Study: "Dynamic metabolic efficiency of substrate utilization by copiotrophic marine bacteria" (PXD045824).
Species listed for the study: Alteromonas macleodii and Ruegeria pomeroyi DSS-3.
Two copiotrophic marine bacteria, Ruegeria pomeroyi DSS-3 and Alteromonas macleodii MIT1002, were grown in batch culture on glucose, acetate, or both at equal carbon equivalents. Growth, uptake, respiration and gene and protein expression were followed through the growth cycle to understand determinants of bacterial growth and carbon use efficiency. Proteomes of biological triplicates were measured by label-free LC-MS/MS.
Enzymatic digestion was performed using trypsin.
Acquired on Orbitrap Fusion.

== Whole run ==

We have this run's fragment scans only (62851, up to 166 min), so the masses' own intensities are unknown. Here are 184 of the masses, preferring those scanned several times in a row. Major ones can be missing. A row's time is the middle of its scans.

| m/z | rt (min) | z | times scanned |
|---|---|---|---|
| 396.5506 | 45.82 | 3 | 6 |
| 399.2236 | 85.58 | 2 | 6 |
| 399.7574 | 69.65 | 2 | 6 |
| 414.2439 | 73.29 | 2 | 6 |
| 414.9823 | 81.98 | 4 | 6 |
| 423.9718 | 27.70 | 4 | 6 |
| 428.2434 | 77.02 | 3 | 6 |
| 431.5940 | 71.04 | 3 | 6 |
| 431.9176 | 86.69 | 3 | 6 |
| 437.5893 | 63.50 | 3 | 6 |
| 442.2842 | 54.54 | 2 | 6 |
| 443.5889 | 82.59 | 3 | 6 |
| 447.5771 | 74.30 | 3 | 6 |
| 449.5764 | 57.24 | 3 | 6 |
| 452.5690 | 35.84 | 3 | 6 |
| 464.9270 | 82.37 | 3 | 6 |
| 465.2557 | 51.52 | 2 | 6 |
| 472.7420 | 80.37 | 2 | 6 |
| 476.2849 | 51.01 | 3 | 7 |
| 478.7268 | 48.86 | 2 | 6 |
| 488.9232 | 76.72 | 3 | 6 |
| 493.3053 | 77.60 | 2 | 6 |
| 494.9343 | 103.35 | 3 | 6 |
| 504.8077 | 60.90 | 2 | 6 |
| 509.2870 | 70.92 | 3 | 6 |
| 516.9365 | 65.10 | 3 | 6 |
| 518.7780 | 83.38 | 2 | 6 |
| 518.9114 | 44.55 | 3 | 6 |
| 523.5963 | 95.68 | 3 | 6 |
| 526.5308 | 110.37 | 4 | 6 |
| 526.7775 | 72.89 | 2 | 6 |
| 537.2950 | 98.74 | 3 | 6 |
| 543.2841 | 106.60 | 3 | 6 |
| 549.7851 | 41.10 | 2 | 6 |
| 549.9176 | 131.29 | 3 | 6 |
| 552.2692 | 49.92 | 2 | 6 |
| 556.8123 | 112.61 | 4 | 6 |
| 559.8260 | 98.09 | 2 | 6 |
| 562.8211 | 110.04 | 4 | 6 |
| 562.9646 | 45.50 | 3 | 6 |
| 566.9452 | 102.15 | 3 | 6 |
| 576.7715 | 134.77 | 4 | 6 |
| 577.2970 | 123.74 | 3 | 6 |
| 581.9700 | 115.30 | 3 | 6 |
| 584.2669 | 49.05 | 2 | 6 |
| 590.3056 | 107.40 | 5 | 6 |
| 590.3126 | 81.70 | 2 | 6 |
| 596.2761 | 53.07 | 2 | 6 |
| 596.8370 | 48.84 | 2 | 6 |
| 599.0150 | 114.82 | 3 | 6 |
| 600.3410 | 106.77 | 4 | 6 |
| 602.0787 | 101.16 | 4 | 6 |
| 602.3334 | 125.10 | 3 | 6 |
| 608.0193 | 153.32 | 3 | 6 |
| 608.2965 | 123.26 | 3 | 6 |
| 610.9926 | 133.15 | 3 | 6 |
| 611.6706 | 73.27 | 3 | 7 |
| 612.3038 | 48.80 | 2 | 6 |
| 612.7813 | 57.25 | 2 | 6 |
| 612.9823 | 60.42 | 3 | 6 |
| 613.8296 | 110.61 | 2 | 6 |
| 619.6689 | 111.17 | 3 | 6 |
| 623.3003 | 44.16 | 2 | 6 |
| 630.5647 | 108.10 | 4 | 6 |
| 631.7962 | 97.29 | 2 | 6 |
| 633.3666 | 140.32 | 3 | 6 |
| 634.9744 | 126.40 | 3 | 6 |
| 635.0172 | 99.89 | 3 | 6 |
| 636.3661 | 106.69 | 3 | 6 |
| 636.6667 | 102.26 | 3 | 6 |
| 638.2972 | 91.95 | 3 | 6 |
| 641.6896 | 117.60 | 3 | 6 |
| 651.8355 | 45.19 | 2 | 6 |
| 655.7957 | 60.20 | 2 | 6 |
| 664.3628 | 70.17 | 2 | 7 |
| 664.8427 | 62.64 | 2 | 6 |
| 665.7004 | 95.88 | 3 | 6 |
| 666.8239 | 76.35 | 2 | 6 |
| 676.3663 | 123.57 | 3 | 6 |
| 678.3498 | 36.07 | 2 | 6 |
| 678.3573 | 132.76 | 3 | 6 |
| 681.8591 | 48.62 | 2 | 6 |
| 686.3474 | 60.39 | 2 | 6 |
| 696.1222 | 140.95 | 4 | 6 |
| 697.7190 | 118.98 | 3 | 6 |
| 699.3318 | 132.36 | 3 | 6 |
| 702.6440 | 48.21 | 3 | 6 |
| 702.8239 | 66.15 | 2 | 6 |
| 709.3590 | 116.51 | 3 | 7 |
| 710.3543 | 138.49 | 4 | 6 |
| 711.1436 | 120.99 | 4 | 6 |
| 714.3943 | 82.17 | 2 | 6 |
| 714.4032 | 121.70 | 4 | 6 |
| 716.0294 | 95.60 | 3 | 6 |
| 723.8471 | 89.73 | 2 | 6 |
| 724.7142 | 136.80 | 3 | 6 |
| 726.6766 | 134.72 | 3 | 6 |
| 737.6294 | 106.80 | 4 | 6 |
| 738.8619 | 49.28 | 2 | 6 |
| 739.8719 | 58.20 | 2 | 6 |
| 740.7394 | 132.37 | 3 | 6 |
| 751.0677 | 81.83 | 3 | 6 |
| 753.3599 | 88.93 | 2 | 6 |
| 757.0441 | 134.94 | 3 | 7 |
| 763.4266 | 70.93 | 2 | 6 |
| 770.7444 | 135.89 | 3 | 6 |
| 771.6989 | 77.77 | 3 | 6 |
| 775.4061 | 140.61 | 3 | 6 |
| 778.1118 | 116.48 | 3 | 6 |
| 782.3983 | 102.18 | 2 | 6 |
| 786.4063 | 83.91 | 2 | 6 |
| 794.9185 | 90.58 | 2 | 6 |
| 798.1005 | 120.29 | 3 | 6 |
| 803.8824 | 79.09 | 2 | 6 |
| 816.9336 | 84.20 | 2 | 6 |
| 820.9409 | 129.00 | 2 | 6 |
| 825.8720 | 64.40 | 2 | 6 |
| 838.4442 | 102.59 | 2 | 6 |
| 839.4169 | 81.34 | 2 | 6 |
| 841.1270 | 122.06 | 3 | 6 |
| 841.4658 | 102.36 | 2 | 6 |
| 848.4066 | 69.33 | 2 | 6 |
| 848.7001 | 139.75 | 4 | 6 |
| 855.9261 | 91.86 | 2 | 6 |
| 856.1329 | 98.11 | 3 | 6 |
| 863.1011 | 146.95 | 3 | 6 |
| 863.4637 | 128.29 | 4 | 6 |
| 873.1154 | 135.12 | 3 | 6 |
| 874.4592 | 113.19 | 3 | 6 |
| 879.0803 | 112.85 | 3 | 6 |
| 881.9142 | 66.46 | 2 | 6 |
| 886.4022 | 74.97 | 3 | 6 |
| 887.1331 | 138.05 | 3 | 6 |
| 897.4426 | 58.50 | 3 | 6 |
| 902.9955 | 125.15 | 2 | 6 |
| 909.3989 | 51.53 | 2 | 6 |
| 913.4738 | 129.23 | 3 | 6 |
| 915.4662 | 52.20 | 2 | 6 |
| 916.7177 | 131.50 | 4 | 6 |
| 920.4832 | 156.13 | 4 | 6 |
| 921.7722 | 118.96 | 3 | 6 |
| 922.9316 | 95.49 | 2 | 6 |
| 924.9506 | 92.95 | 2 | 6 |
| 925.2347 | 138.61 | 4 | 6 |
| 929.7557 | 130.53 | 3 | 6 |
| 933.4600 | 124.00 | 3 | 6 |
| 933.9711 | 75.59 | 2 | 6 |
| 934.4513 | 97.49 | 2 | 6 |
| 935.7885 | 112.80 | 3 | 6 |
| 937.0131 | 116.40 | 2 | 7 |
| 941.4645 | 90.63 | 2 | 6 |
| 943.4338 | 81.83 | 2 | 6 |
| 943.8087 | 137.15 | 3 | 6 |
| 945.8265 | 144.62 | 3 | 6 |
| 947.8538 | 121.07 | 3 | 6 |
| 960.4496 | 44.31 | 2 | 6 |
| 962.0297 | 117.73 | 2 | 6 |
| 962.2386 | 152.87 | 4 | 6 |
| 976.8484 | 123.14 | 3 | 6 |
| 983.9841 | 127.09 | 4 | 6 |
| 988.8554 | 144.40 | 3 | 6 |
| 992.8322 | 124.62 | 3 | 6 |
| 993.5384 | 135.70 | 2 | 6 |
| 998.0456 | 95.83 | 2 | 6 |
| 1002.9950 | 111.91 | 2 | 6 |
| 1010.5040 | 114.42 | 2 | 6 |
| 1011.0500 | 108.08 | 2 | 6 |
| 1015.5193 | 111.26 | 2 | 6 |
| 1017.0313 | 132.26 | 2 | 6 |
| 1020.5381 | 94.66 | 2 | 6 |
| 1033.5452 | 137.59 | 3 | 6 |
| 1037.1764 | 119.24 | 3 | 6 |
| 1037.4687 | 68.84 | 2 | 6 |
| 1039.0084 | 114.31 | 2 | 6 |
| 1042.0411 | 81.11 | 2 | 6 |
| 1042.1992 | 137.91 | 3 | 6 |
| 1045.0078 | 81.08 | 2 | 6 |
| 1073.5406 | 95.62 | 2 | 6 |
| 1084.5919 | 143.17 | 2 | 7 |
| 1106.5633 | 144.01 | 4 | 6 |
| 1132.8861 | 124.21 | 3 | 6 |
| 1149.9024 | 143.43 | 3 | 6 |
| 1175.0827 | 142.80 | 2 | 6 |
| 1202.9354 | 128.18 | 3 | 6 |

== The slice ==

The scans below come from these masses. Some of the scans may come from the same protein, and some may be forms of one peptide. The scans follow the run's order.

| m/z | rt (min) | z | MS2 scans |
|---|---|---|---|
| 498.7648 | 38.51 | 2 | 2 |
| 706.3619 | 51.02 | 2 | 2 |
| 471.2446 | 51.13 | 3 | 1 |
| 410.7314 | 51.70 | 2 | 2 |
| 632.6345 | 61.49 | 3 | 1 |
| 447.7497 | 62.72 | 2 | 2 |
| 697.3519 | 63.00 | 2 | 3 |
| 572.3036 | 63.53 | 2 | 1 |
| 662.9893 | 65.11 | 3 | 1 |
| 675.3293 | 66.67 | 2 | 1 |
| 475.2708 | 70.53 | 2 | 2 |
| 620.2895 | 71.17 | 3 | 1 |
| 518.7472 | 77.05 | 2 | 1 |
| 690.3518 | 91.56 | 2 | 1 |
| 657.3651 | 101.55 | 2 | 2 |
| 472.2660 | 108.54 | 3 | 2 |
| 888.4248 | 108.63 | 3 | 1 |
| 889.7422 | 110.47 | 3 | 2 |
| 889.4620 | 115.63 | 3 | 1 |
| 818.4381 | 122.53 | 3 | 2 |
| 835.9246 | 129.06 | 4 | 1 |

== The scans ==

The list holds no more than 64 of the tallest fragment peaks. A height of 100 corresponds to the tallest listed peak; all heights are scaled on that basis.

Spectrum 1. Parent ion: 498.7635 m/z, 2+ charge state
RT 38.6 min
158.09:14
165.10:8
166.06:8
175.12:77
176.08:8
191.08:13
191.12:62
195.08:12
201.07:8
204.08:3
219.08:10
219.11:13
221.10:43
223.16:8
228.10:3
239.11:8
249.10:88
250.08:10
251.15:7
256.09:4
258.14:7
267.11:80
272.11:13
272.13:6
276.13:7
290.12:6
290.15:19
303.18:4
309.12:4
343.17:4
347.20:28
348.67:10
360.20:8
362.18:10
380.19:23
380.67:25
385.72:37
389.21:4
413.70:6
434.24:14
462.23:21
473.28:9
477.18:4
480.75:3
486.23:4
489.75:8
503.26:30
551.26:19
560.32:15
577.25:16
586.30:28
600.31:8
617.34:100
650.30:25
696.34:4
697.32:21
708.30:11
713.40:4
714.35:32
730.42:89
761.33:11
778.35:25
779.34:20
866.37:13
Identified fragments: 175.12 (y1); 360.20 (y3); 473.28 (y4); 560.32 (y5); 617.34 (y6); 730.42 (y7); 434.24 (y8^2); 267.11 (b2); 380.19 (b3); 219.11 (b4^2); 158.09 (y1-NH3); 272.13 (y2-NH3); 343.17 (y3-NH3); 600.31 (y6-NH3); 713.40 (y7-NH3); 249.10 (b2-H2O); 362.18 (b3-H2O); 239.11 (a2); 489.75 (prec-H2O^2); 223.16 (HL-CO internal); 251.15 (HL internal); 258.14 (LGS internal)
Peptide: EHLGSIANR 99%
Source protein: Uncharacterized protein (SPO1046, Q5LUK8)
Probably co-isolated: AFQM(+15.99)NVDR [z=2] - 290.15 (y2); 389.21 (y3); 503.26 (y4); 650.30 (y5); 778.35 (y6)

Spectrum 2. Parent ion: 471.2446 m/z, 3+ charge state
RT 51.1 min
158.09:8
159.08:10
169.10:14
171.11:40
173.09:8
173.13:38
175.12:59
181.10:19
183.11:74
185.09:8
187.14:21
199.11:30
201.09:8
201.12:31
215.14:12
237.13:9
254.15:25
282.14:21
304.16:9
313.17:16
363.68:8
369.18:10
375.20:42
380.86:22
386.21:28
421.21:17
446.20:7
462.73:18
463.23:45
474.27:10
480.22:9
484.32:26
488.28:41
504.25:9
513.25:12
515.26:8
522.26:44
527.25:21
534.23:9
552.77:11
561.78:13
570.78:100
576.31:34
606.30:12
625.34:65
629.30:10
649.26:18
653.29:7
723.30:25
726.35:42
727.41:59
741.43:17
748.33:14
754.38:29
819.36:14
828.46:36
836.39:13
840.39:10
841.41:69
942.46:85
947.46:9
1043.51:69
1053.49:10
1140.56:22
Identified fragments: 175.12 (y1); 304.16 (y2); 375.20 (y3); 488.28 (y4); 625.34 (y5); 313.17 (y5^2); 754.38 (y6); 841.41 (y7); 421.21 (y7^2); 942.46 (y8); 1043.51 (y9); 522.26 (y9^2); 1140.56 (y10); 570.78 (y10^2); 380.86 (y10^3); 606.30 (y11^2); 201.12 (b2); 158.09 (y1-NH3); 369.18 (y6-NH3^2); 463.23 (y8-NH3^2); 513.25 (y9-H2O^2); 561.78 (y10-H2O^2); 183.11 (b2-H2O); 254.15 (b3-H2O); 173.13 (a2); 159.08 (SA internal); 169.10 (AP internal); 171.11 (PT-CO internal); 173.09 (AE-CO internal); 181.10 (PT-H2O internal); 199.11 (PT internal); 201.09 (AE internal); 653.29 (PTTSEH internal)
Peptide: ISAPTTSEHLAER 99%
Source protein: Uncharacterized protein (SPO1046, Q5LUK8)
Probably co-isolated: VDDRFDVAKNPNEPNR [z=4] - 386.21 (y3); 515.26 (y4); 629.30 (y5); 726.35 (y6); 748.33 (b6); 840.39 (y7)

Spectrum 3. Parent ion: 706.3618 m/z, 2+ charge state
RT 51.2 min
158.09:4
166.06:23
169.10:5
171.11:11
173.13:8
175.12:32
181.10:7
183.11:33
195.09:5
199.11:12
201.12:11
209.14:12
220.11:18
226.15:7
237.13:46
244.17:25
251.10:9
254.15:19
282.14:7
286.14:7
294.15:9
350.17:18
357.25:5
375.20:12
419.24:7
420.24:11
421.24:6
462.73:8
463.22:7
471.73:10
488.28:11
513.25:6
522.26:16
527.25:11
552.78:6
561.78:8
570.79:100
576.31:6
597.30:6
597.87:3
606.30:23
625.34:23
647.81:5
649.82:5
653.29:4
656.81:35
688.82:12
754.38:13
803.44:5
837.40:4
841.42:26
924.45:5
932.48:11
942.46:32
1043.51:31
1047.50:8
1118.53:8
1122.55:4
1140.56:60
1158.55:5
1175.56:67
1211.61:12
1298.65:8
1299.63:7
Same neutral mass as scan 2, at another charge and at about the same time. Recurring here: that scan's y6, y7, y8, y9, y9^2, y10, y10^2 and y11^2.
Identified fragments: 175.12 (y1); 375.20 (y3); 488.28 (y4); 625.34 (y5); 754.38 (y6); 841.42 (y7); 942.46 (y8); 471.73 (y8^2); 1043.51 (y9); 522.26 (y9^2); 1140.56 (y10); 570.79 (y10^2); 1211.61 (y11); 606.30 (y11^2); 649.82 (y12^2); 201.12 (b2); 924.45 (b9); 158.09 (y1-NH3); 463.22 (y8-NH3^2); 513.25 (y9-H2O^2); 1122.55 (y10-H2O); 561.78 (y10-H2O^2); 597.30 (y11-H2O^2); 183.11 (b2-H2O); 254.15 (b3-H2O); 173.13 (a2); 244.17 (a3); 169.10 (AP internal); 171.11 (PT-CO internal); 181.10 (PT-H2O internal); 199.11 (PT internal); 653.29 (PTTSEH internal)
Peptide: ISAPTTSEHLAER 99%
Source protein: Uncharacterized protein (SPO1046, Q5LUK8)

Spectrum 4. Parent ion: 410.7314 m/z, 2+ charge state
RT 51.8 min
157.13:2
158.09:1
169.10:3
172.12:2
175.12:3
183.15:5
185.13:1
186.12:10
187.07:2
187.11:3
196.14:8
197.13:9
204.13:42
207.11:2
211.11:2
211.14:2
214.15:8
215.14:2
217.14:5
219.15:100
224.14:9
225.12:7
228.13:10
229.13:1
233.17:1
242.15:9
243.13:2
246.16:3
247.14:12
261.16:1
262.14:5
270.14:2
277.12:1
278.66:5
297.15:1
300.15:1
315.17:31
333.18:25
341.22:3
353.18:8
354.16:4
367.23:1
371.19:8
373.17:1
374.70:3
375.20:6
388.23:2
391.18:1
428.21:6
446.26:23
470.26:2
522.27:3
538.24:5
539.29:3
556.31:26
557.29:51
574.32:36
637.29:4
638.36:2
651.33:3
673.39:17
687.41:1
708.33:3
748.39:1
Identified fragments: 204.13 (y2); 333.18 (y3); 446.26 (y4); 574.32 (y5); 673.39 (y6); 247.14 (b2); 375.20 (b3); 186.12 (y2-H2O); 187.11 (y2-NH3); 315.17 (y3-H2O); 556.31 (y5-H2O); 557.29 (y5-NH3); 278.66 (y5-H2O^2); 229.13 (b2-H2O); 219.15 (a2); 187.07 (EG internal); 214.15 (QL-CO internal); 215.14 (LE-CO internal); 225.12 (LE-H2O internal); 228.13 (VQ internal); 242.15 (QL internal); 243.13 (LE internal); 300.15 (LEG internal); 341.22 (VQL internal); 353.18 (QLE-H2O internal); 371.19 (QLE internal); 428.21 (QLEG internal); 470.26 (VQLE internal)
Peptide: FVQLEGK 99%
Source protein: DUF1330 domain-containing protein (SPO2032, Q5LRU2)

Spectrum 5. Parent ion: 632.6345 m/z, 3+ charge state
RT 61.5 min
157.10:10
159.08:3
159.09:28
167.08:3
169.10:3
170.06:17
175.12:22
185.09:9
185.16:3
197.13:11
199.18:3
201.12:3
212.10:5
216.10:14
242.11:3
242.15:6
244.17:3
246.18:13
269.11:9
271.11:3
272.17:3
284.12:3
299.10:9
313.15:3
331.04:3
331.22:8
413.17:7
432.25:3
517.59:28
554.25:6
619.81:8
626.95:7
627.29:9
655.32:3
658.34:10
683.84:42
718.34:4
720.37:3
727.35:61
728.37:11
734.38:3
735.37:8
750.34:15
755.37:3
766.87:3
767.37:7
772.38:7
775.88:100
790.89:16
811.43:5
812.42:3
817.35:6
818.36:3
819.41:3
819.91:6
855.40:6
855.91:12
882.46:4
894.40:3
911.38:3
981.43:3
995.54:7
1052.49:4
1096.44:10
Identified fragments: 246.18 (y2); 432.25 (y4); 658.34 (y6); 772.38 (y7); 683.84 (y12^2); 790.89 (y14^2); 855.40 (y15^2); 554.25 (b9-NH3^2); 817.35 (b14-NH3^2); 626.95 (prec-NH3^3); 284.12 (PEG internal); 413.17 (PEGE internal); 159.09 (immonium W); 855.91 (y15^2 M+1)
Peptide: WEDVSDRVHNPEGEVK 90%
Source protein: CTP synthase (pyrG, Q5LTV0)

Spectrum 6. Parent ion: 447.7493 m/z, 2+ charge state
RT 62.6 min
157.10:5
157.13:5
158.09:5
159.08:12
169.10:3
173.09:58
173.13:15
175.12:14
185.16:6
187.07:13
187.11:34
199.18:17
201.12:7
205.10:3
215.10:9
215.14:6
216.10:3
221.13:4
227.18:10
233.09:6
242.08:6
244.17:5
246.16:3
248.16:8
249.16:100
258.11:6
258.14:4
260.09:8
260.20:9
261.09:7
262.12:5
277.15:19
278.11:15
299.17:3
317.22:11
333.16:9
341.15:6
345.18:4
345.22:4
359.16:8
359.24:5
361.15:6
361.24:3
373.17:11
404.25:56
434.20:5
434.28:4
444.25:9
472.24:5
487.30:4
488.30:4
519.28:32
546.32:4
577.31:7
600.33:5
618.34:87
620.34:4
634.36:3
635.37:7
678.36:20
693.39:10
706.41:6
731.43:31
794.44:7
Identified fragments: 260.20 (y2); 317.22 (y3); 404.25 (y4); 519.28 (y5); 618.34 (y6); 731.43 (y7); 277.15 (b2); 600.33 (y6-H2O); 249.16 (a2); 187.11 (VD-CO internal); 215.10 (VD internal); 242.08 (DSG-H2O internal); 258.14 (SGL internal); 260.09 (DSG internal); 359.16 (VDSG internal); 373.17 (DSGL internal)
Peptide: YLVDSGLK 99%
Source protein: Uncharacterized protein (SPO1046, Q5LUK8)
Probably co-isolated: VTFNAITK [z=2] - 201.12 (b2); 248.16 (y2); 361.24 (y3); 546.32 (y5); 693.39 (y6); 794.44 (y7)

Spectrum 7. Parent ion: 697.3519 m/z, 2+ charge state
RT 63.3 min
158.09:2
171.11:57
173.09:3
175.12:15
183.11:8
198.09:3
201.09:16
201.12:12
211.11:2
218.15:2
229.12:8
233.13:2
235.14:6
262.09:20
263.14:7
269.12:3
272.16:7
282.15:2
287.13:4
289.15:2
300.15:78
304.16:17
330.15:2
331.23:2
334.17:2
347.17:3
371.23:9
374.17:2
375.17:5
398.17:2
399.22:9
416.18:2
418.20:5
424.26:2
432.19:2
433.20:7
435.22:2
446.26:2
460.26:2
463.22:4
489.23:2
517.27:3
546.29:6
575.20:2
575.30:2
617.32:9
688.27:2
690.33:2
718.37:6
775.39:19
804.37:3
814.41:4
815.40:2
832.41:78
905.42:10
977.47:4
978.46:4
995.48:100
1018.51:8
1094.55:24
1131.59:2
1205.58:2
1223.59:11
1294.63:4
Identified fragments: 175.12 (y1); 304.16 (y2); 433.20 (y3); 546.29 (y4); 617.32 (y5); 718.37 (y6); 775.39 (y7); 832.41 (y8); 995.48 (y9); 1094.55 (y10); 1223.59 (y11); 1294.63 (y12); 171.11 (b2); 300.15 (b3); 399.22 (b4); 158.09 (y1-NH3); 287.13 (y2-NH3); 416.18 (y3-NH3); 814.41 (y8-H2O); 977.47 (y9-H2O); 489.23 (y9-H2O^2); 1205.58 (y11-H2O); 282.15 (b3-H2O); 272.16 (a3); 371.23 (a4); 173.09 (TA internal); 201.09 (AE internal); 201.12 (EV-CO internal); 211.11 (EV-H2O internal); 229.12 (EV internal); 235.14 (VY-CO internal); 263.14 (VY internal); 463.22 (AEVY internal); 978.46 (y9-H2O M+1)
Peptide: VAEVYGGTAIEER 99%
Source protein: CTP synthase (pyrG, Q5LTV0)
Probably co-isolated: GGM(+15.99)ILTNDEDIAK [z=2] - 218.15 (y2); 262.09 (b3); 331.23 (y3); 375.17 (b4); 690.33 (y6); 804.37 (y7); 905.42 (y8); 1018.51 (y9); 1131.59 (y10)

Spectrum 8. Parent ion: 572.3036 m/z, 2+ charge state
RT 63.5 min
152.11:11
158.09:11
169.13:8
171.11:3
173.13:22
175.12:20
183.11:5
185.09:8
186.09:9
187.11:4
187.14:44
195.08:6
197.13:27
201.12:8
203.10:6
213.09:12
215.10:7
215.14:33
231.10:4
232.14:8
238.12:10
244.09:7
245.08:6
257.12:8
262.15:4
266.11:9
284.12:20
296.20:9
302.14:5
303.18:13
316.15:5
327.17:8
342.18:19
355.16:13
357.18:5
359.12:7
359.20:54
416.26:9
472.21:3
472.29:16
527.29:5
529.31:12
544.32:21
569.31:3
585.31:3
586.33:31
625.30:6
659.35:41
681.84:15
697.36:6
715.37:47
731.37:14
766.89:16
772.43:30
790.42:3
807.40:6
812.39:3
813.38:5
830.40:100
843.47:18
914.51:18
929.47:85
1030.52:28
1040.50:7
Identified fragments: 175.12 (y1); 262.15 (y2); 359.20 (y3); 472.29 (y4); 586.33 (y5); 715.37 (y6); 830.40 (y7); 929.47 (y8); 1030.52 (y9); 215.14 (b2); 158.09 (y1-NH3); 342.18 (y3-NH3); 569.31 (y5-NH3); 697.36 (y6-H2O); 812.39 (y7-H2O); 813.38 (y7-NH3); 197.13 (b2-H2O); 296.20 (b3-H2O); 187.14 (a2); 173.13 (TV-CO internal); 183.11 (TV-H2O internal); 185.09 (PS internal); 187.11 (VD-CO internal); 201.12 (TV internal); 215.10 (VD internal); 244.09 (EN internal); 245.08 (DE internal); 316.15 (TVD internal); 357.18 (ENL internal); 359.12 (DEN internal); 472.21 (DENL internal)
Peptide: LTVDENLPSR 99%
Source protein: Uncharacterized protein (SPO1046, Q5LUK8)
Probably co-isolated: ETAALDQIAGR [z=2] - 231.10 (b2); 232.14 (y2); 302.14 (b3); 303.18 (y3); 416.26 (y4); 544.32 (y5); 659.35 (y6); 772.43 (y7); 843.47 (y8); 914.51 (y9)

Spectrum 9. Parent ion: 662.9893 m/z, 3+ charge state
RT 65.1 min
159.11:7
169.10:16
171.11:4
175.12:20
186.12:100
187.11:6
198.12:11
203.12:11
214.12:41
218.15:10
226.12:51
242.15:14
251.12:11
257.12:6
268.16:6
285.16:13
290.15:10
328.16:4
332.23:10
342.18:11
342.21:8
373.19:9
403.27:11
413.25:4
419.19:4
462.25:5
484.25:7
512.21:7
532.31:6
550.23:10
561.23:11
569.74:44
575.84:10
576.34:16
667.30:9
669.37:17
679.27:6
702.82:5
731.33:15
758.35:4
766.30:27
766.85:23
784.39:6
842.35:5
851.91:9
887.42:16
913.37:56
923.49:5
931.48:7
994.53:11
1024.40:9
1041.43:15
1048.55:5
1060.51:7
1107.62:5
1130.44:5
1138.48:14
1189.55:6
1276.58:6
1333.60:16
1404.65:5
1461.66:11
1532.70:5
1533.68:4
Identified fragments: 332.23 (y3); 403.27 (y4); 532.31 (y5); 669.37 (y6); 784.39 (y7); 1060.51 (y9); 1189.55 (y10); 1276.58 (y11); 1333.60 (y12); 667.30 (y12^2); 1404.65 (y13); 702.82 (y13^2); 1461.66 (y14); 731.33 (y14^2); 1532.70 (y15); 766.85 (y15^2); 851.91 (y17^2); 887.42 (y18^2); 214.12 (b2); 285.16 (b3); 342.18 (b4); 186.12 (a2); 171.11 (VA internal); 242.15 (AGI internal); 257.12 (AGAG internal)
Peptide: NVAGIAGAGSEEFDHEAGKK 99%
Source protein: CTP synthase (pyrG, Q5LTV0)
Probably co-isolated: VSPQFSEMEDR [z=2] - 175.12 (y1); 187.11 (b2); 290.15 (y2); 419.19 (y3); 550.23 (y4); 679.27 (y5); 766.30 (y6); 913.37 (y7); 1041.43 (y8); 1138.48 (y9)

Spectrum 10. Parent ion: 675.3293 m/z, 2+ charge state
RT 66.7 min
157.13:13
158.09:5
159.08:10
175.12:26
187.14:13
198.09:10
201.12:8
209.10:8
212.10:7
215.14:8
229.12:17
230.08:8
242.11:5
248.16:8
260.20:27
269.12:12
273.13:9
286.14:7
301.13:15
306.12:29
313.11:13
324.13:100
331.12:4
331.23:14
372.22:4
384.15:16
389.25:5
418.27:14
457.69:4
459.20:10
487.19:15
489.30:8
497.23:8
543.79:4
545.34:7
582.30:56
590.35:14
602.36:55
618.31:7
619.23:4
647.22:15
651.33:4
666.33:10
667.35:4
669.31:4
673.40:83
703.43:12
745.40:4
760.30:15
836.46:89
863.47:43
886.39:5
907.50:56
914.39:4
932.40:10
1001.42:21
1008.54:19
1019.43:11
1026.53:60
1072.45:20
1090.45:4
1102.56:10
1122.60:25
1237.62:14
Identified fragments: 260.20 (y2); 331.23 (y3); 418.27 (y4); 489.30 (y5); 590.35 (y6); 703.43 (y7); 863.47 (y8); 1026.53 (y9); 582.30 (y10^2); 324.13 (b3); 487.19 (b4); 647.22 (b5); 760.30 (b6); 932.40 (b8); 1019.43 (b9); 1090.45 (b10); 306.12 (b3-H2O); 914.39 (b8-H2O); 457.69 (b8-H2O^2); 1001.42 (b9-H2O); 1072.45 (b10-H2O); 159.08 (a2); 459.20 (a4); 619.23 (a5); 666.33 (prec-H2O^2); 187.14 (LT-CO internal); 209.10 (AH internal); 215.14 (LT internal); 273.13 (HY-CO internal); 301.13 (HY internal)
Peptide: DAHYC(+57.02)LTASALK 99%
Source protein: Uncharacterized protein (SPO1046, Q5LUK8)
Probably co-isolated: LDGGTAYAGGVITR [z=2] - 175.12 (y1); 229.12 (b2); 286.14 (b3); 389.25 (y3); 545.34 (y5); 602.36 (y6); 673.40 (y7); 836.46 (y8); 907.50 (y9); 1237.62 (y13)

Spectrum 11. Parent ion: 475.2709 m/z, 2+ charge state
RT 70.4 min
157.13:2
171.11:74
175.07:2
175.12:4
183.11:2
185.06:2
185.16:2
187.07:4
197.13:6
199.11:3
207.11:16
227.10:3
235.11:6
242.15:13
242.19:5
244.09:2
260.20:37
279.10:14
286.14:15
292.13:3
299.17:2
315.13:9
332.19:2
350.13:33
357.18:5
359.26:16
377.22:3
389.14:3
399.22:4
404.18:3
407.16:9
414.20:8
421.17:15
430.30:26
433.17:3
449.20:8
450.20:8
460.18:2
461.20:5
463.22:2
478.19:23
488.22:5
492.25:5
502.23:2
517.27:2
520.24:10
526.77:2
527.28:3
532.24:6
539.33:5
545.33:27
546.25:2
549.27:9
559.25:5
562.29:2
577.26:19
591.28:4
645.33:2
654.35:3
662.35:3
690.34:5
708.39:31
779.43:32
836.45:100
Identified fragments: 260.20 (y2); 359.26 (y3); 430.30 (y4); 545.33 (y5); 708.39 (y6); 779.43 (y7); 836.45 (y8); 171.11 (b2); 242.15 (b3); 520.24 (b5); 591.28 (b6); 690.34 (b7); 242.19 (y2-H2O); 502.23 (b5-H2O); 492.25 (a5); 662.35 (a7); 187.07 (DA internal); 207.11 (AY-CO internal); 235.11 (AY internal); 279.10 (YD internal); 286.14 (DAV internal); 292.13 (GAY internal); 350.13 (AYD internal); 399.22 (DAVL internal); 407.16 (GAYD internal); 449.20 (YDAV internal)
Peptide: LGAYDAVLK 99%
Source protein: CTP synthase (pyrG, Q5LTV0)

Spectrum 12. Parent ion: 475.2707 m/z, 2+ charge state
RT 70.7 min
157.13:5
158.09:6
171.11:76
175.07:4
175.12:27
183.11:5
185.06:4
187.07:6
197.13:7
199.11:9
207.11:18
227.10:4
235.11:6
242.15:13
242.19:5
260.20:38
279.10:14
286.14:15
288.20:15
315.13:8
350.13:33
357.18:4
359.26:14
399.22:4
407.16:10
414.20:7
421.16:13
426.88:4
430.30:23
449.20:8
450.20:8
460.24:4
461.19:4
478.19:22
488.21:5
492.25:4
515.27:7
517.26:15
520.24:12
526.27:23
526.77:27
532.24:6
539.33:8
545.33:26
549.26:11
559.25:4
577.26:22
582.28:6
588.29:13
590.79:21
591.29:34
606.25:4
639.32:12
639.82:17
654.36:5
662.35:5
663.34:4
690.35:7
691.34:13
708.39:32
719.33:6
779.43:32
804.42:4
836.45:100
Same precursor as scan 11 and at about the same time. Shared peaks include scan 11's b7, y2, y3, y4, y5, y6, y7 and y8.
Identified fragments: 260.20 (y2); 359.26 (y3); 430.30 (y4); 545.33 (y5); 708.39 (y6); 779.43 (y7); 836.45 (y8); 171.11 (b2); 242.15 (b3); 520.24 (b5); 690.35 (b7); 242.19 (y2-H2O); 492.25 (a5); 662.35 (a7); 187.07 (DA internal); 207.11 (AY-CO internal); 235.11 (AY internal); 279.10 (YD internal); 286.14 (DAV internal); 350.13 (AYD internal); 399.22 (DAVL internal); 407.16 (GAYD internal); 449.20 (YDAV internal)
Peptide: LGAYDAVLK 99%
Source protein: CTP synthase (pyrG, Q5LTV0)

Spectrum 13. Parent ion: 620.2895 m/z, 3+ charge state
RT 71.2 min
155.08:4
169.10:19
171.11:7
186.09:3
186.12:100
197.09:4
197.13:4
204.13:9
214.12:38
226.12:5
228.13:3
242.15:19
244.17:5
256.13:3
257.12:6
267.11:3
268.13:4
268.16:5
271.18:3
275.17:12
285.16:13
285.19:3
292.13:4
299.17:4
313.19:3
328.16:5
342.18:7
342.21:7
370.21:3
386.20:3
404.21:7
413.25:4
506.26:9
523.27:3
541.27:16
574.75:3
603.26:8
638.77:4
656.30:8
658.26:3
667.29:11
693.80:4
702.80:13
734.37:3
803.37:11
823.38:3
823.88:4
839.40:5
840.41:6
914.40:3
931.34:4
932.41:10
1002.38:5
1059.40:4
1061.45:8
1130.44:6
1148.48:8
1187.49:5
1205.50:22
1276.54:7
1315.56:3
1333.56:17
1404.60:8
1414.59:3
Compared with scan 9, the neutral mass is about 128.10 Da lighter. Recurring here: that scan's b2, b3 and b4. Moved by the same mass: scan 9's y3 to 204.13 (y2 here), y4 to 275.17 (y3 here), y5 to 404.21 (y4 here), y6 to 541.27 (y5 here), y7 to 656.30 (y6 here).
Identified fragments: 204.13 (y2); 275.17 (y3); 404.21 (y4); 541.27 (y5); 656.30 (y6); 803.37 (y7); 932.41 (y8); 1061.45 (y9); 1148.48 (y10); 574.75 (y10^2); 1205.50 (y11); 603.26 (y11^2); 1276.54 (y12); 638.77 (y12^2); 1333.56 (y13); 667.29 (y13^2); 1404.60 (y14); 702.80 (y14^2); 823.38 (y17^2); 214.12 (b2); 285.16 (b3); 342.18 (b4); 386.20 (y4-H2O); 523.27 (y5-H2O); 914.40 (y8-H2O); 1187.49 (y11-H2O); 1315.56 (y13-H2O); 693.80 (y14-H2O^2); 197.09 (b2-NH3); 268.13 (b3-NH3); 186.12 (a2); 171.11 (VA internal); 186.09 (GAG internal); 228.13 (VAG internal); 242.15 (AGI internal); 257.12 (AGAG internal); 267.11 (HE internal); 299.17 (GIAG internal); 313.19 (AGIA internal); 823.88 (y17^2 M+1)
Peptide: NVAGIAGAGSEEFDHEAGK 99%
Source protein: CTP synthase (pyrG, Q5LTV0)

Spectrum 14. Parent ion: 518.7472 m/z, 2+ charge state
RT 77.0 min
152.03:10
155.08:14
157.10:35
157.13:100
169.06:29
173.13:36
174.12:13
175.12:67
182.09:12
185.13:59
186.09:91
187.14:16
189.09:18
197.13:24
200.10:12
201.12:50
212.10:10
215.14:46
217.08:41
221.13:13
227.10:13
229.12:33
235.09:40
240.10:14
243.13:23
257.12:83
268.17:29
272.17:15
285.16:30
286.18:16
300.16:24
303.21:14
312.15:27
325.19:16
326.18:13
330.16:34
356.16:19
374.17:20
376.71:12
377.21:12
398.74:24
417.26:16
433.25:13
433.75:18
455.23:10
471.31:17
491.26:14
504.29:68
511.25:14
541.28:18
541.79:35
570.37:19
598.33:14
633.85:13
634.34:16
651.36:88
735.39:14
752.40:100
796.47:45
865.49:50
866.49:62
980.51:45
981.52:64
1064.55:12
Identified fragments: 235.09 (y2); 243.13 (b2); 374.17 (b3); 217.08 (y2-H2O); 356.16 (b3-H2O); 455.23 (b4-H2O); 215.14 (a2)
Peptide: ELMVVETSE 90%
Source protein: DUF1330 domain-containing protein (SPO2032, Q5LRU2)
Probably co-isolated: VGQALTDLTFSNKR [z=3] - 157.10 (b2); 175.12 (y1); 285.16 (b3); 303.21 (y2); 417.26 (y3); 504.29 (y4); 651.36 (y5); 752.40 (y6); 865.49 (y7); 980.51 (y8)

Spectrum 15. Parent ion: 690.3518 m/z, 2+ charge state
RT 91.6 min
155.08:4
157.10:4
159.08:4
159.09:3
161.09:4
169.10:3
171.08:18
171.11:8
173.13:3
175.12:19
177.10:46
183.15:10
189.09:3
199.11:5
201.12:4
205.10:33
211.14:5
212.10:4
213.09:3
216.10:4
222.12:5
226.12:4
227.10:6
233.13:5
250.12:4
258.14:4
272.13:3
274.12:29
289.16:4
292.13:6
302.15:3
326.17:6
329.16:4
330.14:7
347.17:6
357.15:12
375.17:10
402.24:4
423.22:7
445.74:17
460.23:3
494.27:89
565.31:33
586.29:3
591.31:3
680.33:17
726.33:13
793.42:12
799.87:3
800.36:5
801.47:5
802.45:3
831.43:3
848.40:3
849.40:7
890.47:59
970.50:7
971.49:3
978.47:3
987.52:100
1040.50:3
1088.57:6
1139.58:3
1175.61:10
Identified fragments: 175.12 (y1); 289.16 (y2); 402.24 (y3); 565.31 (y4); 680.33 (y5); 793.42 (y6); 890.47 (y7); 445.74 (y7^2); 987.52 (y8); 494.27 (y8^2); 1088.57 (y9); 1175.61 (y10); 205.10 (b2); 292.13 (b3); 272.13 (y2-NH3); 970.50 (y8-NH3); 274.12 (b3-H2O); 375.17 (b4-H2O); 177.10 (a2); 161.09 (ST-CO internal); 171.08 (ST-H2O internal); 171.11 (TP-CO internal); 183.15 (PI-CO internal); 189.09 (ST internal); 199.11 (TP internal); 211.14 (PI internal); 326.17 (PID internal); 423.22 (PPID internal); 586.29 (PPIDY internal)
Peptide: GFSTPPIDYINR 99%
Source protein: Uncharacterized protein (SPO1046, Q5LUK8)

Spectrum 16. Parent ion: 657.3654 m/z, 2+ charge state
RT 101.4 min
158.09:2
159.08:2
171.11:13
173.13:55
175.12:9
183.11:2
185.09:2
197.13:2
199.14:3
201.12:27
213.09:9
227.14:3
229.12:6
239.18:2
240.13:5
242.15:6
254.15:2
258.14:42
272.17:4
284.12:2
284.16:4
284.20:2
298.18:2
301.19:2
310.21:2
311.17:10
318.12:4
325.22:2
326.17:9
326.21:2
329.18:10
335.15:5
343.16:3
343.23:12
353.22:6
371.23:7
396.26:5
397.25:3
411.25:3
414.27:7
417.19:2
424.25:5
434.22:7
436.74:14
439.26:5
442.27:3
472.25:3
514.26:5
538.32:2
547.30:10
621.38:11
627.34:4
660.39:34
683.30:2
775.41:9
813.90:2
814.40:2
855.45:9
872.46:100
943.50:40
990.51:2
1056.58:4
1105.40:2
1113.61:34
Identified fragments: 175.12 (y1); 335.15 (y2); 434.22 (y3); 547.30 (y4); 660.39 (y5); 775.41 (y6); 872.46 (y7); 436.74 (y7^2); 943.50 (y8); 472.25 (y8^2); 1056.58 (y9); 1113.61 (y10); 201.12 (b2); 258.14 (b3); 371.23 (b4); 442.27 (b5); 158.09 (y1-NH3); 318.12 (y2-NH3); 417.19 (y3-NH3); 183.11 (b2-H2O); 240.13 (b3-H2O); 353.22 (b4-H2O); 424.25 (b5-H2O); 173.13 (a2); 343.23 (a4); 414.27 (a5); 171.11 (IG internal); 185.09 (PD-CO internal); 213.09 (PD internal); 229.12 (DI internal); 242.15 (GLA internal); 284.12 (APD internal); 284.20 (IGL internal); 326.17 (PDI internal); 439.26 (PDIL internal); 538.32 (PDILV internal)
Peptide: SIGLAPDILVC(+57.02)R 65%; alternatively SIGIAPDILVC(+57.02)R 35%
I/L variants: identical fragment masses.
Source protein: CTP synthase (pyrG, Q5LTV0)

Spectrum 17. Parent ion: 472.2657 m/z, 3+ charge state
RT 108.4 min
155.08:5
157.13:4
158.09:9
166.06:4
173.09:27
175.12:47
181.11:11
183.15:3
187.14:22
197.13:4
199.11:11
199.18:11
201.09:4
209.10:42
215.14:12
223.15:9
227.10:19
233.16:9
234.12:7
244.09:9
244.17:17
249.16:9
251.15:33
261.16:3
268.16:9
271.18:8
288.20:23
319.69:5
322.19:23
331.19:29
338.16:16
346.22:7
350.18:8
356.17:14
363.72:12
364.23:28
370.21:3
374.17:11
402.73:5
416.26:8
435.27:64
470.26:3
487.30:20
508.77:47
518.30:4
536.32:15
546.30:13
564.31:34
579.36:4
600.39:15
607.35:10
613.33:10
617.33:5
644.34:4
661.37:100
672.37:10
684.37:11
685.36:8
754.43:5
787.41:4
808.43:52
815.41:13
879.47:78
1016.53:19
Identified fragments: 175.12 (y1); 288.20 (y2); 435.27 (y3); 564.31 (y4); 661.37 (y5); 331.19 (y5^2); 808.43 (y6); 879.47 (y7); 1016.53 (y8); 508.77 (y8^2); 173.09 (b2); 536.32 (b5); 607.35 (b6); 158.09 (y1-NH3); 271.18 (y2-NH3); 546.30 (y4-H2O); 644.34 (y5-NH3); 155.08 (b2-H2O); 268.16 (b3-H2O); 518.30 (b5-H2O); 579.36 (a6); 181.11 (HA-CO internal); 187.14 (TL-CO internal); 197.13 (TL-H2O internal); 199.11 (PE-CO internal); 209.10 (HA internal); 215.14 (TL internal); 223.15 (LH-CO internal); 227.10 (PE internal); 233.16 (FI-CO internal); 251.15 (LH internal); 261.16 (FI internal); 322.19 (LHA internal); 356.17 (HAF internal); 364.23 (LLH internal); 374.17 (FPE internal)
Peptide: ATLLHAFPEFIR 99%
Source protein: Uncharacterized protein (SPO1046, Q5LUK8)

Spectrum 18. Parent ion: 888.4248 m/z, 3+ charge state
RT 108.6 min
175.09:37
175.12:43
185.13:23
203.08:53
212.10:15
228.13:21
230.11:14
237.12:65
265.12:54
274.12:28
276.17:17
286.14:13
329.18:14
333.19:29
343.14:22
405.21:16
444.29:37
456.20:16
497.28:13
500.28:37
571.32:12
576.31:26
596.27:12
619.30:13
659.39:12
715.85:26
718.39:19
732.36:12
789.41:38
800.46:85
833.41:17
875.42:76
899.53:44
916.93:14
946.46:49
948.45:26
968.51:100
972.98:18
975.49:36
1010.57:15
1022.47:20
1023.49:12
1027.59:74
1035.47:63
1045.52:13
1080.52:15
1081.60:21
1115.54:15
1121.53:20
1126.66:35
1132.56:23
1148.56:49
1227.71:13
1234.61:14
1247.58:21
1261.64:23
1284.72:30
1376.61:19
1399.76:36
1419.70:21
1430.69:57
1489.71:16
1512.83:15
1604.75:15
Identified fragments: nothing assigned
Peptide: not identified
Seems to contain ions of: MAASAADVINLDLEDSVAPSDKDSAR [z=3] - 175.12 (y1); 203.08 (b2); 274.12 (b3); 333.19 (y3); 576.31 (y5); 875.42 (y8); 946.46 (y9); 1045.52 (y10); 1132.56 (y11); 1247.58 (y12); 1489.71 (y14); 1604.75 (y15)

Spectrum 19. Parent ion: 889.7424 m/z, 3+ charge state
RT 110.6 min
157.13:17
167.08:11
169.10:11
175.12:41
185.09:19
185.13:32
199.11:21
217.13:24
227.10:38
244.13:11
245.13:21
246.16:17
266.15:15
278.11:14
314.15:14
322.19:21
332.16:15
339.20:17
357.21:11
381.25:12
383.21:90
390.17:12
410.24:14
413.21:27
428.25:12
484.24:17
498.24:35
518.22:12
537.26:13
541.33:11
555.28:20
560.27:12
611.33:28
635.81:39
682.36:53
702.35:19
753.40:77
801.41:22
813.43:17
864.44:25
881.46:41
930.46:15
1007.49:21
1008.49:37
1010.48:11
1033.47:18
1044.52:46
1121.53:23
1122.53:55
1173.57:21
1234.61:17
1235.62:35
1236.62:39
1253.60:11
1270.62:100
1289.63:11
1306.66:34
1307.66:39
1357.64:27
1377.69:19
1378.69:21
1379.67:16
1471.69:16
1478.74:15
Identified fragments: 175.12 (y1); 246.16 (y2); 383.21 (y3); 498.24 (y4); 611.33 (y5); 682.36 (y6); 753.40 (y7); 881.46 (y8); 1044.52 (y9); 1173.57 (y10); 1270.62 (y11); 635.81 (y11^2); 1357.64 (y12); 1471.69 (y13); 245.13 (b2); 332.16 (b3); 560.27 (b5); 702.35 (b7); 801.41 (b8); 930.46 (b9); 1033.47 (b10); 864.44 (y8-NH3); 1253.60 (y11-NH3); 217.13 (a2); 157.13 (AL-CO internal); 167.08 (PS-H2O internal); 185.09 (PS internal); 185.13 (AL internal); 199.11 (PE-CO internal); 227.10 (PE internal); 278.11 (YN internal); 390.17 (PEY internal); 484.24 (PSVEA internal); 555.28 (PSVEAA internal)
Peptide: FPSVEAAVECYNSPEYQAALDHAR 99%
Source protein: DUF1330 domain-containing protein (SPO2032, Q5LRU2)

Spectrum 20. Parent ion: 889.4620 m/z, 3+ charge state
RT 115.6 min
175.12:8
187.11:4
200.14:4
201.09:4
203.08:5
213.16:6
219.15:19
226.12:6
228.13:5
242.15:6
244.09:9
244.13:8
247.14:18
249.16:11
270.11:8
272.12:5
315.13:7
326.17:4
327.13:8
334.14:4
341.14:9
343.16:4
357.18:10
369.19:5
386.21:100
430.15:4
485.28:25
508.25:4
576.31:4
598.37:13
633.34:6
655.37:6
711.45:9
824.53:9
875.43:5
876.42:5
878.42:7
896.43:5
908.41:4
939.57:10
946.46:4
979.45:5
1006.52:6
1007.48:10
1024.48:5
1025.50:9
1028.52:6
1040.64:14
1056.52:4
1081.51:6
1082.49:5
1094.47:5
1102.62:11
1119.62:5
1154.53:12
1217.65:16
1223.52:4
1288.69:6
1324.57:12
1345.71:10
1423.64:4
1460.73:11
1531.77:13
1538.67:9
Identified fragments: 1040.64 (y10); 655.37 (y13^2); 908.41 (b9-H2O); 249.16 (a2)
Peptide: IYPGSGHVDFVGAGPGDPDLLTVAALK 55%
Source protein: uroporphyrinogen-III C-methyltransferase (cobA-1, Q5LQ64), if the peptide is right
Probably co-isolated: VFADGADYDLLLVPGGR [z=2] - 175.12 (y1); 247.14 (b2); 386.21 (y4); 485.28 (y5); 598.37 (y6); 711.45 (y7); 824.53 (y8); 939.57 (y9); 1102.62 (y10); 1217.65 (y11); 1288.69 (y12); 1345.71 (y13); 1460.73 (y14); 1531.77 (y15)

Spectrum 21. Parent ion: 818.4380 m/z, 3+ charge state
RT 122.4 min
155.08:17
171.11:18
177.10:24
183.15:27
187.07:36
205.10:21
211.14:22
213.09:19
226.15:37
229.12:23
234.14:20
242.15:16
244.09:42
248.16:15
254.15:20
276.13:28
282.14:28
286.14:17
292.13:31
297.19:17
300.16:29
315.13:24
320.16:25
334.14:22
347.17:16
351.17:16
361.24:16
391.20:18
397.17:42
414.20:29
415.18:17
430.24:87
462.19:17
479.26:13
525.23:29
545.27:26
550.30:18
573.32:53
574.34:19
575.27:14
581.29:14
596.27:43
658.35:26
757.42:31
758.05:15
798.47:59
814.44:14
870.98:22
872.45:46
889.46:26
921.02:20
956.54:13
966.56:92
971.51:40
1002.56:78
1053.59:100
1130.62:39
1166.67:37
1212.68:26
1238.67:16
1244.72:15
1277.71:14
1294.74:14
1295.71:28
Identified fragments: 248.16 (y2); 361.24 (y3); 573.32 (y5); 798.47 (y7); 966.56 (y9); 1053.59 (y10); 1166.67 (y11); 1294.74 (y12); 814.44 (y15^2); 870.98 (y16^2); 187.07 (b2); 300.16 (b3); 415.18 (b4); 1277.71 (y12-NH3); 282.14 (b3-H2O); 397.17 (b4-H2O); 525.23 (b5-H2O); 596.27 (b6-H2O); 286.14 (GLD internal); 297.19 (APK internal); 315.13 (DQA internal); 334.14 (DAF internal); 347.17 (AFQ internal); 414.20 (GLDQ internal)
Peptide: EGLDQAVLDAFQISPAPKPDLTK 99%
Source protein: CTP synthase (pyrG, Q5LTV0)

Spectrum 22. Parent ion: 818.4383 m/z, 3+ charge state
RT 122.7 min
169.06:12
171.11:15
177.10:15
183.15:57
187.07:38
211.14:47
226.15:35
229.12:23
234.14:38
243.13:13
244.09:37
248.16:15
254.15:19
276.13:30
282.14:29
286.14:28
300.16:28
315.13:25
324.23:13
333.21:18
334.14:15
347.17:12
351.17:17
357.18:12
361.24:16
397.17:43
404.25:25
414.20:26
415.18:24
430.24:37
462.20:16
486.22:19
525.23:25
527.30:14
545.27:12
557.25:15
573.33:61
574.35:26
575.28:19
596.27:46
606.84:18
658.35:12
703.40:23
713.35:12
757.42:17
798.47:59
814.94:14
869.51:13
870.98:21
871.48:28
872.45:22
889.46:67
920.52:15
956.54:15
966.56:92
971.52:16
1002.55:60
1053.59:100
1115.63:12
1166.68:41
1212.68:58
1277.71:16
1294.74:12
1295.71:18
Same precursor as scan 21 and at about the same time. Recurring here: that scan's y3, y5, y7, y9, y10, y11, y12 and y16^2.
Identified fragments: 248.16 (y2); 361.24 (y3); 573.33 (y5); 798.47 (y7); 869.51 (y8); 966.56 (y9); 1053.59 (y10); 527.30 (y10^2); 1166.68 (y11); 1294.74 (y12); 870.98 (y16^2); 920.52 (y17^2); 187.07 (b2); 300.16 (b3); 415.18 (b4); 713.35 (b7); 1277.71 (y12-NH3); 169.06 (b2-H2O); 282.14 (b3-H2O); 397.17 (b4-H2O); 525.23 (b5-H2O); 596.27 (b6-H2O); 171.11 (GL internal); 226.15 (PK internal); 229.12 (LD internal); 244.09 (DQ internal); 276.13 (FQ internal); 315.13 (DQA internal); 334.14 (DAF internal); 347.17 (AFQ internal); 357.18 (LDQ internal); 414.20 (GLDQ internal); 462.20 (DAFQ internal); 871.48 (y16^2 M+1)
Peptide: EGLDQAVLDAFQISPAPKPDLTK 99%
Source protein: CTP synthase (pyrG, Q5LTV0)
Probably co-isolated: GDIESFAGTSAGFPIIADEGLAVSK [z=3] - 234.14 (y2); 286.14 (b3); 333.21 (y3); 404.25 (y4); 889.46 (y9); 1002.55 (y10); 1115.63 (y11); 1212.68 (y12)

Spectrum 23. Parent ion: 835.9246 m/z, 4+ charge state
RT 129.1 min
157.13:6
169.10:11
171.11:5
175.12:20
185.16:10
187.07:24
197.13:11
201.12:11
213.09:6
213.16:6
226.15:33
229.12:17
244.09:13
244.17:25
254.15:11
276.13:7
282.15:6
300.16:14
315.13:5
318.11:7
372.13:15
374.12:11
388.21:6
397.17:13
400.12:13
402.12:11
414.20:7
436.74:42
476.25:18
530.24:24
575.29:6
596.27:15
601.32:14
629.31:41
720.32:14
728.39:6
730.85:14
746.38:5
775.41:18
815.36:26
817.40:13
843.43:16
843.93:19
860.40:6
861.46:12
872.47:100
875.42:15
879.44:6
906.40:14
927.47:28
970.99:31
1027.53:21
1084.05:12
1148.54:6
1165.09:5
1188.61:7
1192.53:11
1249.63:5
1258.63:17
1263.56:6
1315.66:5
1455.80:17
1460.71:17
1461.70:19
Compared with scan 22, this peptide measures about 887.38 Da heavier. The peaks in common include scan 22's b2 and b3. Moved by the same mass, divided by the ion's charge: scan 22's y5 to 1460.71 (y12 here), y10^2 to 970.99 (y17^2 here).
Identified fragments: 175.12 (y1); 476.25 (y4); 720.32 (y6); 906.40 (y7); 1460.71 (y12); 730.85 (y12^2); 843.43 (y14^2); 927.47 (y16^2); 970.99 (y17^2); 1027.53 (y18^2); 1165.09 (y20^2); 187.07 (b2); 300.16 (b3); 1249.63 (y22-NH3^2); 282.15 (b3-H2O); 397.17 (b4-H2O); 596.27 (b6-H2O); 315.13 (DQA internal); 414.20 (GLDQ internal); 843.93 (y14^2 M+1)
Peptide: EGLDQAVLDAFQISPAPKPDLTKWEDVSDR 90%
Source protein: CTP synthase (pyrG, Q5LTV0)

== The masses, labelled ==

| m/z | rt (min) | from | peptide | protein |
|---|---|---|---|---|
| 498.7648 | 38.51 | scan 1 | EHLGSIANR | Uncharacterized protein (Q5LUK8) |
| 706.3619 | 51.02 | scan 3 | ISAPTTSEHLAER | Uncharacterized protein (Q5LUK8) |
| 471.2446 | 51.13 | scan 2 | ISAPTTSEHLAER | Uncharacterized protein (Q5LUK8) |
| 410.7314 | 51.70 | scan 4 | FVQLEGK | DUF1330 domain-containing protein (Q5LRU2) |
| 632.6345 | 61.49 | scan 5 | WEDVSDRVHNPEGEVK | pyrG |
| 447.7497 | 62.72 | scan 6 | YLVDSGLK | Uncharacterized protein (Q5LUK8) |
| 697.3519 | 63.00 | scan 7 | VAEVYGGTAIEER | pyrG |
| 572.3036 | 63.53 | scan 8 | LTVDENLPSR | Uncharacterized protein (Q5LUK8) |
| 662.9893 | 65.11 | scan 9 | NVAGIAGAGSEEFDHEAGKK | pyrG |
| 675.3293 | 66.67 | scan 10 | DAHYC(+57.02)LTASALK | Uncharacterized protein (Q5LUK8) |
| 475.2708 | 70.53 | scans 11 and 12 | LGAYDAVLK | pyrG |
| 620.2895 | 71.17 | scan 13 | NVAGIAGAGSEEFDHEAGK | pyrG |
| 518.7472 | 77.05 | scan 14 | ELMVVETSE | DUF1330 domain-containing protein (Q5LRU2) |
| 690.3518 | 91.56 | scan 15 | GFSTPPIDYINR | Uncharacterized protein (Q5LUK8) |
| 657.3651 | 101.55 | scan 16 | SIGLAPDILVC(+57.02)R (I or L uncertain) | pyrG |
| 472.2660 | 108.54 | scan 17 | ATLLHAFPEFIR | Uncharacterized protein (Q5LUK8) |
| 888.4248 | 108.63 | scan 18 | unknown | - |
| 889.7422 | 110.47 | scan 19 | FPSVEAAVECYNSPEYQAALDHAR | DUF1330 domain-containing protein (Q5LRU2) |
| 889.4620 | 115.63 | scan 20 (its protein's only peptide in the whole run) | IYPGSGHVDFVGAGPGDPDLLTVAALK (uncertain) | cobA-1, if the peptide is right (rests on one peptide) |
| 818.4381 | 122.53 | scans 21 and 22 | EGLDQAVLDAFQISPAPKPDLTK | pyrG |
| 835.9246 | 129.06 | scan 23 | EGLDQAVLDAFQISPAPKPDLTKWEDVSDR | pyrG |

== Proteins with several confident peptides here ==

- Scans 1, 2, 3, 6, 8, 10, 15 and 17: 7 peptides of Uncharacterized protein (SPO1046, Q5LUK8). These scans cover residues 10-17, 85-96, 120-128, 145-154, 163-175, 180-191 and 207-218 of its 242 residues.
- Scans 4, 14 and 19: 3 peptides of DUF1330 domain-containing protein (SPO2032, Q5LRU2). These scans cover residues 42-48, 58-81 and 87-95 of its 95 residues.
- Scans 5, 7, 9, 11, 12, 13, 16, 21, 22 and 23: 8 peptides of CTP synthase (pyrG, Q5LTV0). These scans cover residues 199-210, 253-291, 393-412, 445-453 and 458-470 of its 547 residues.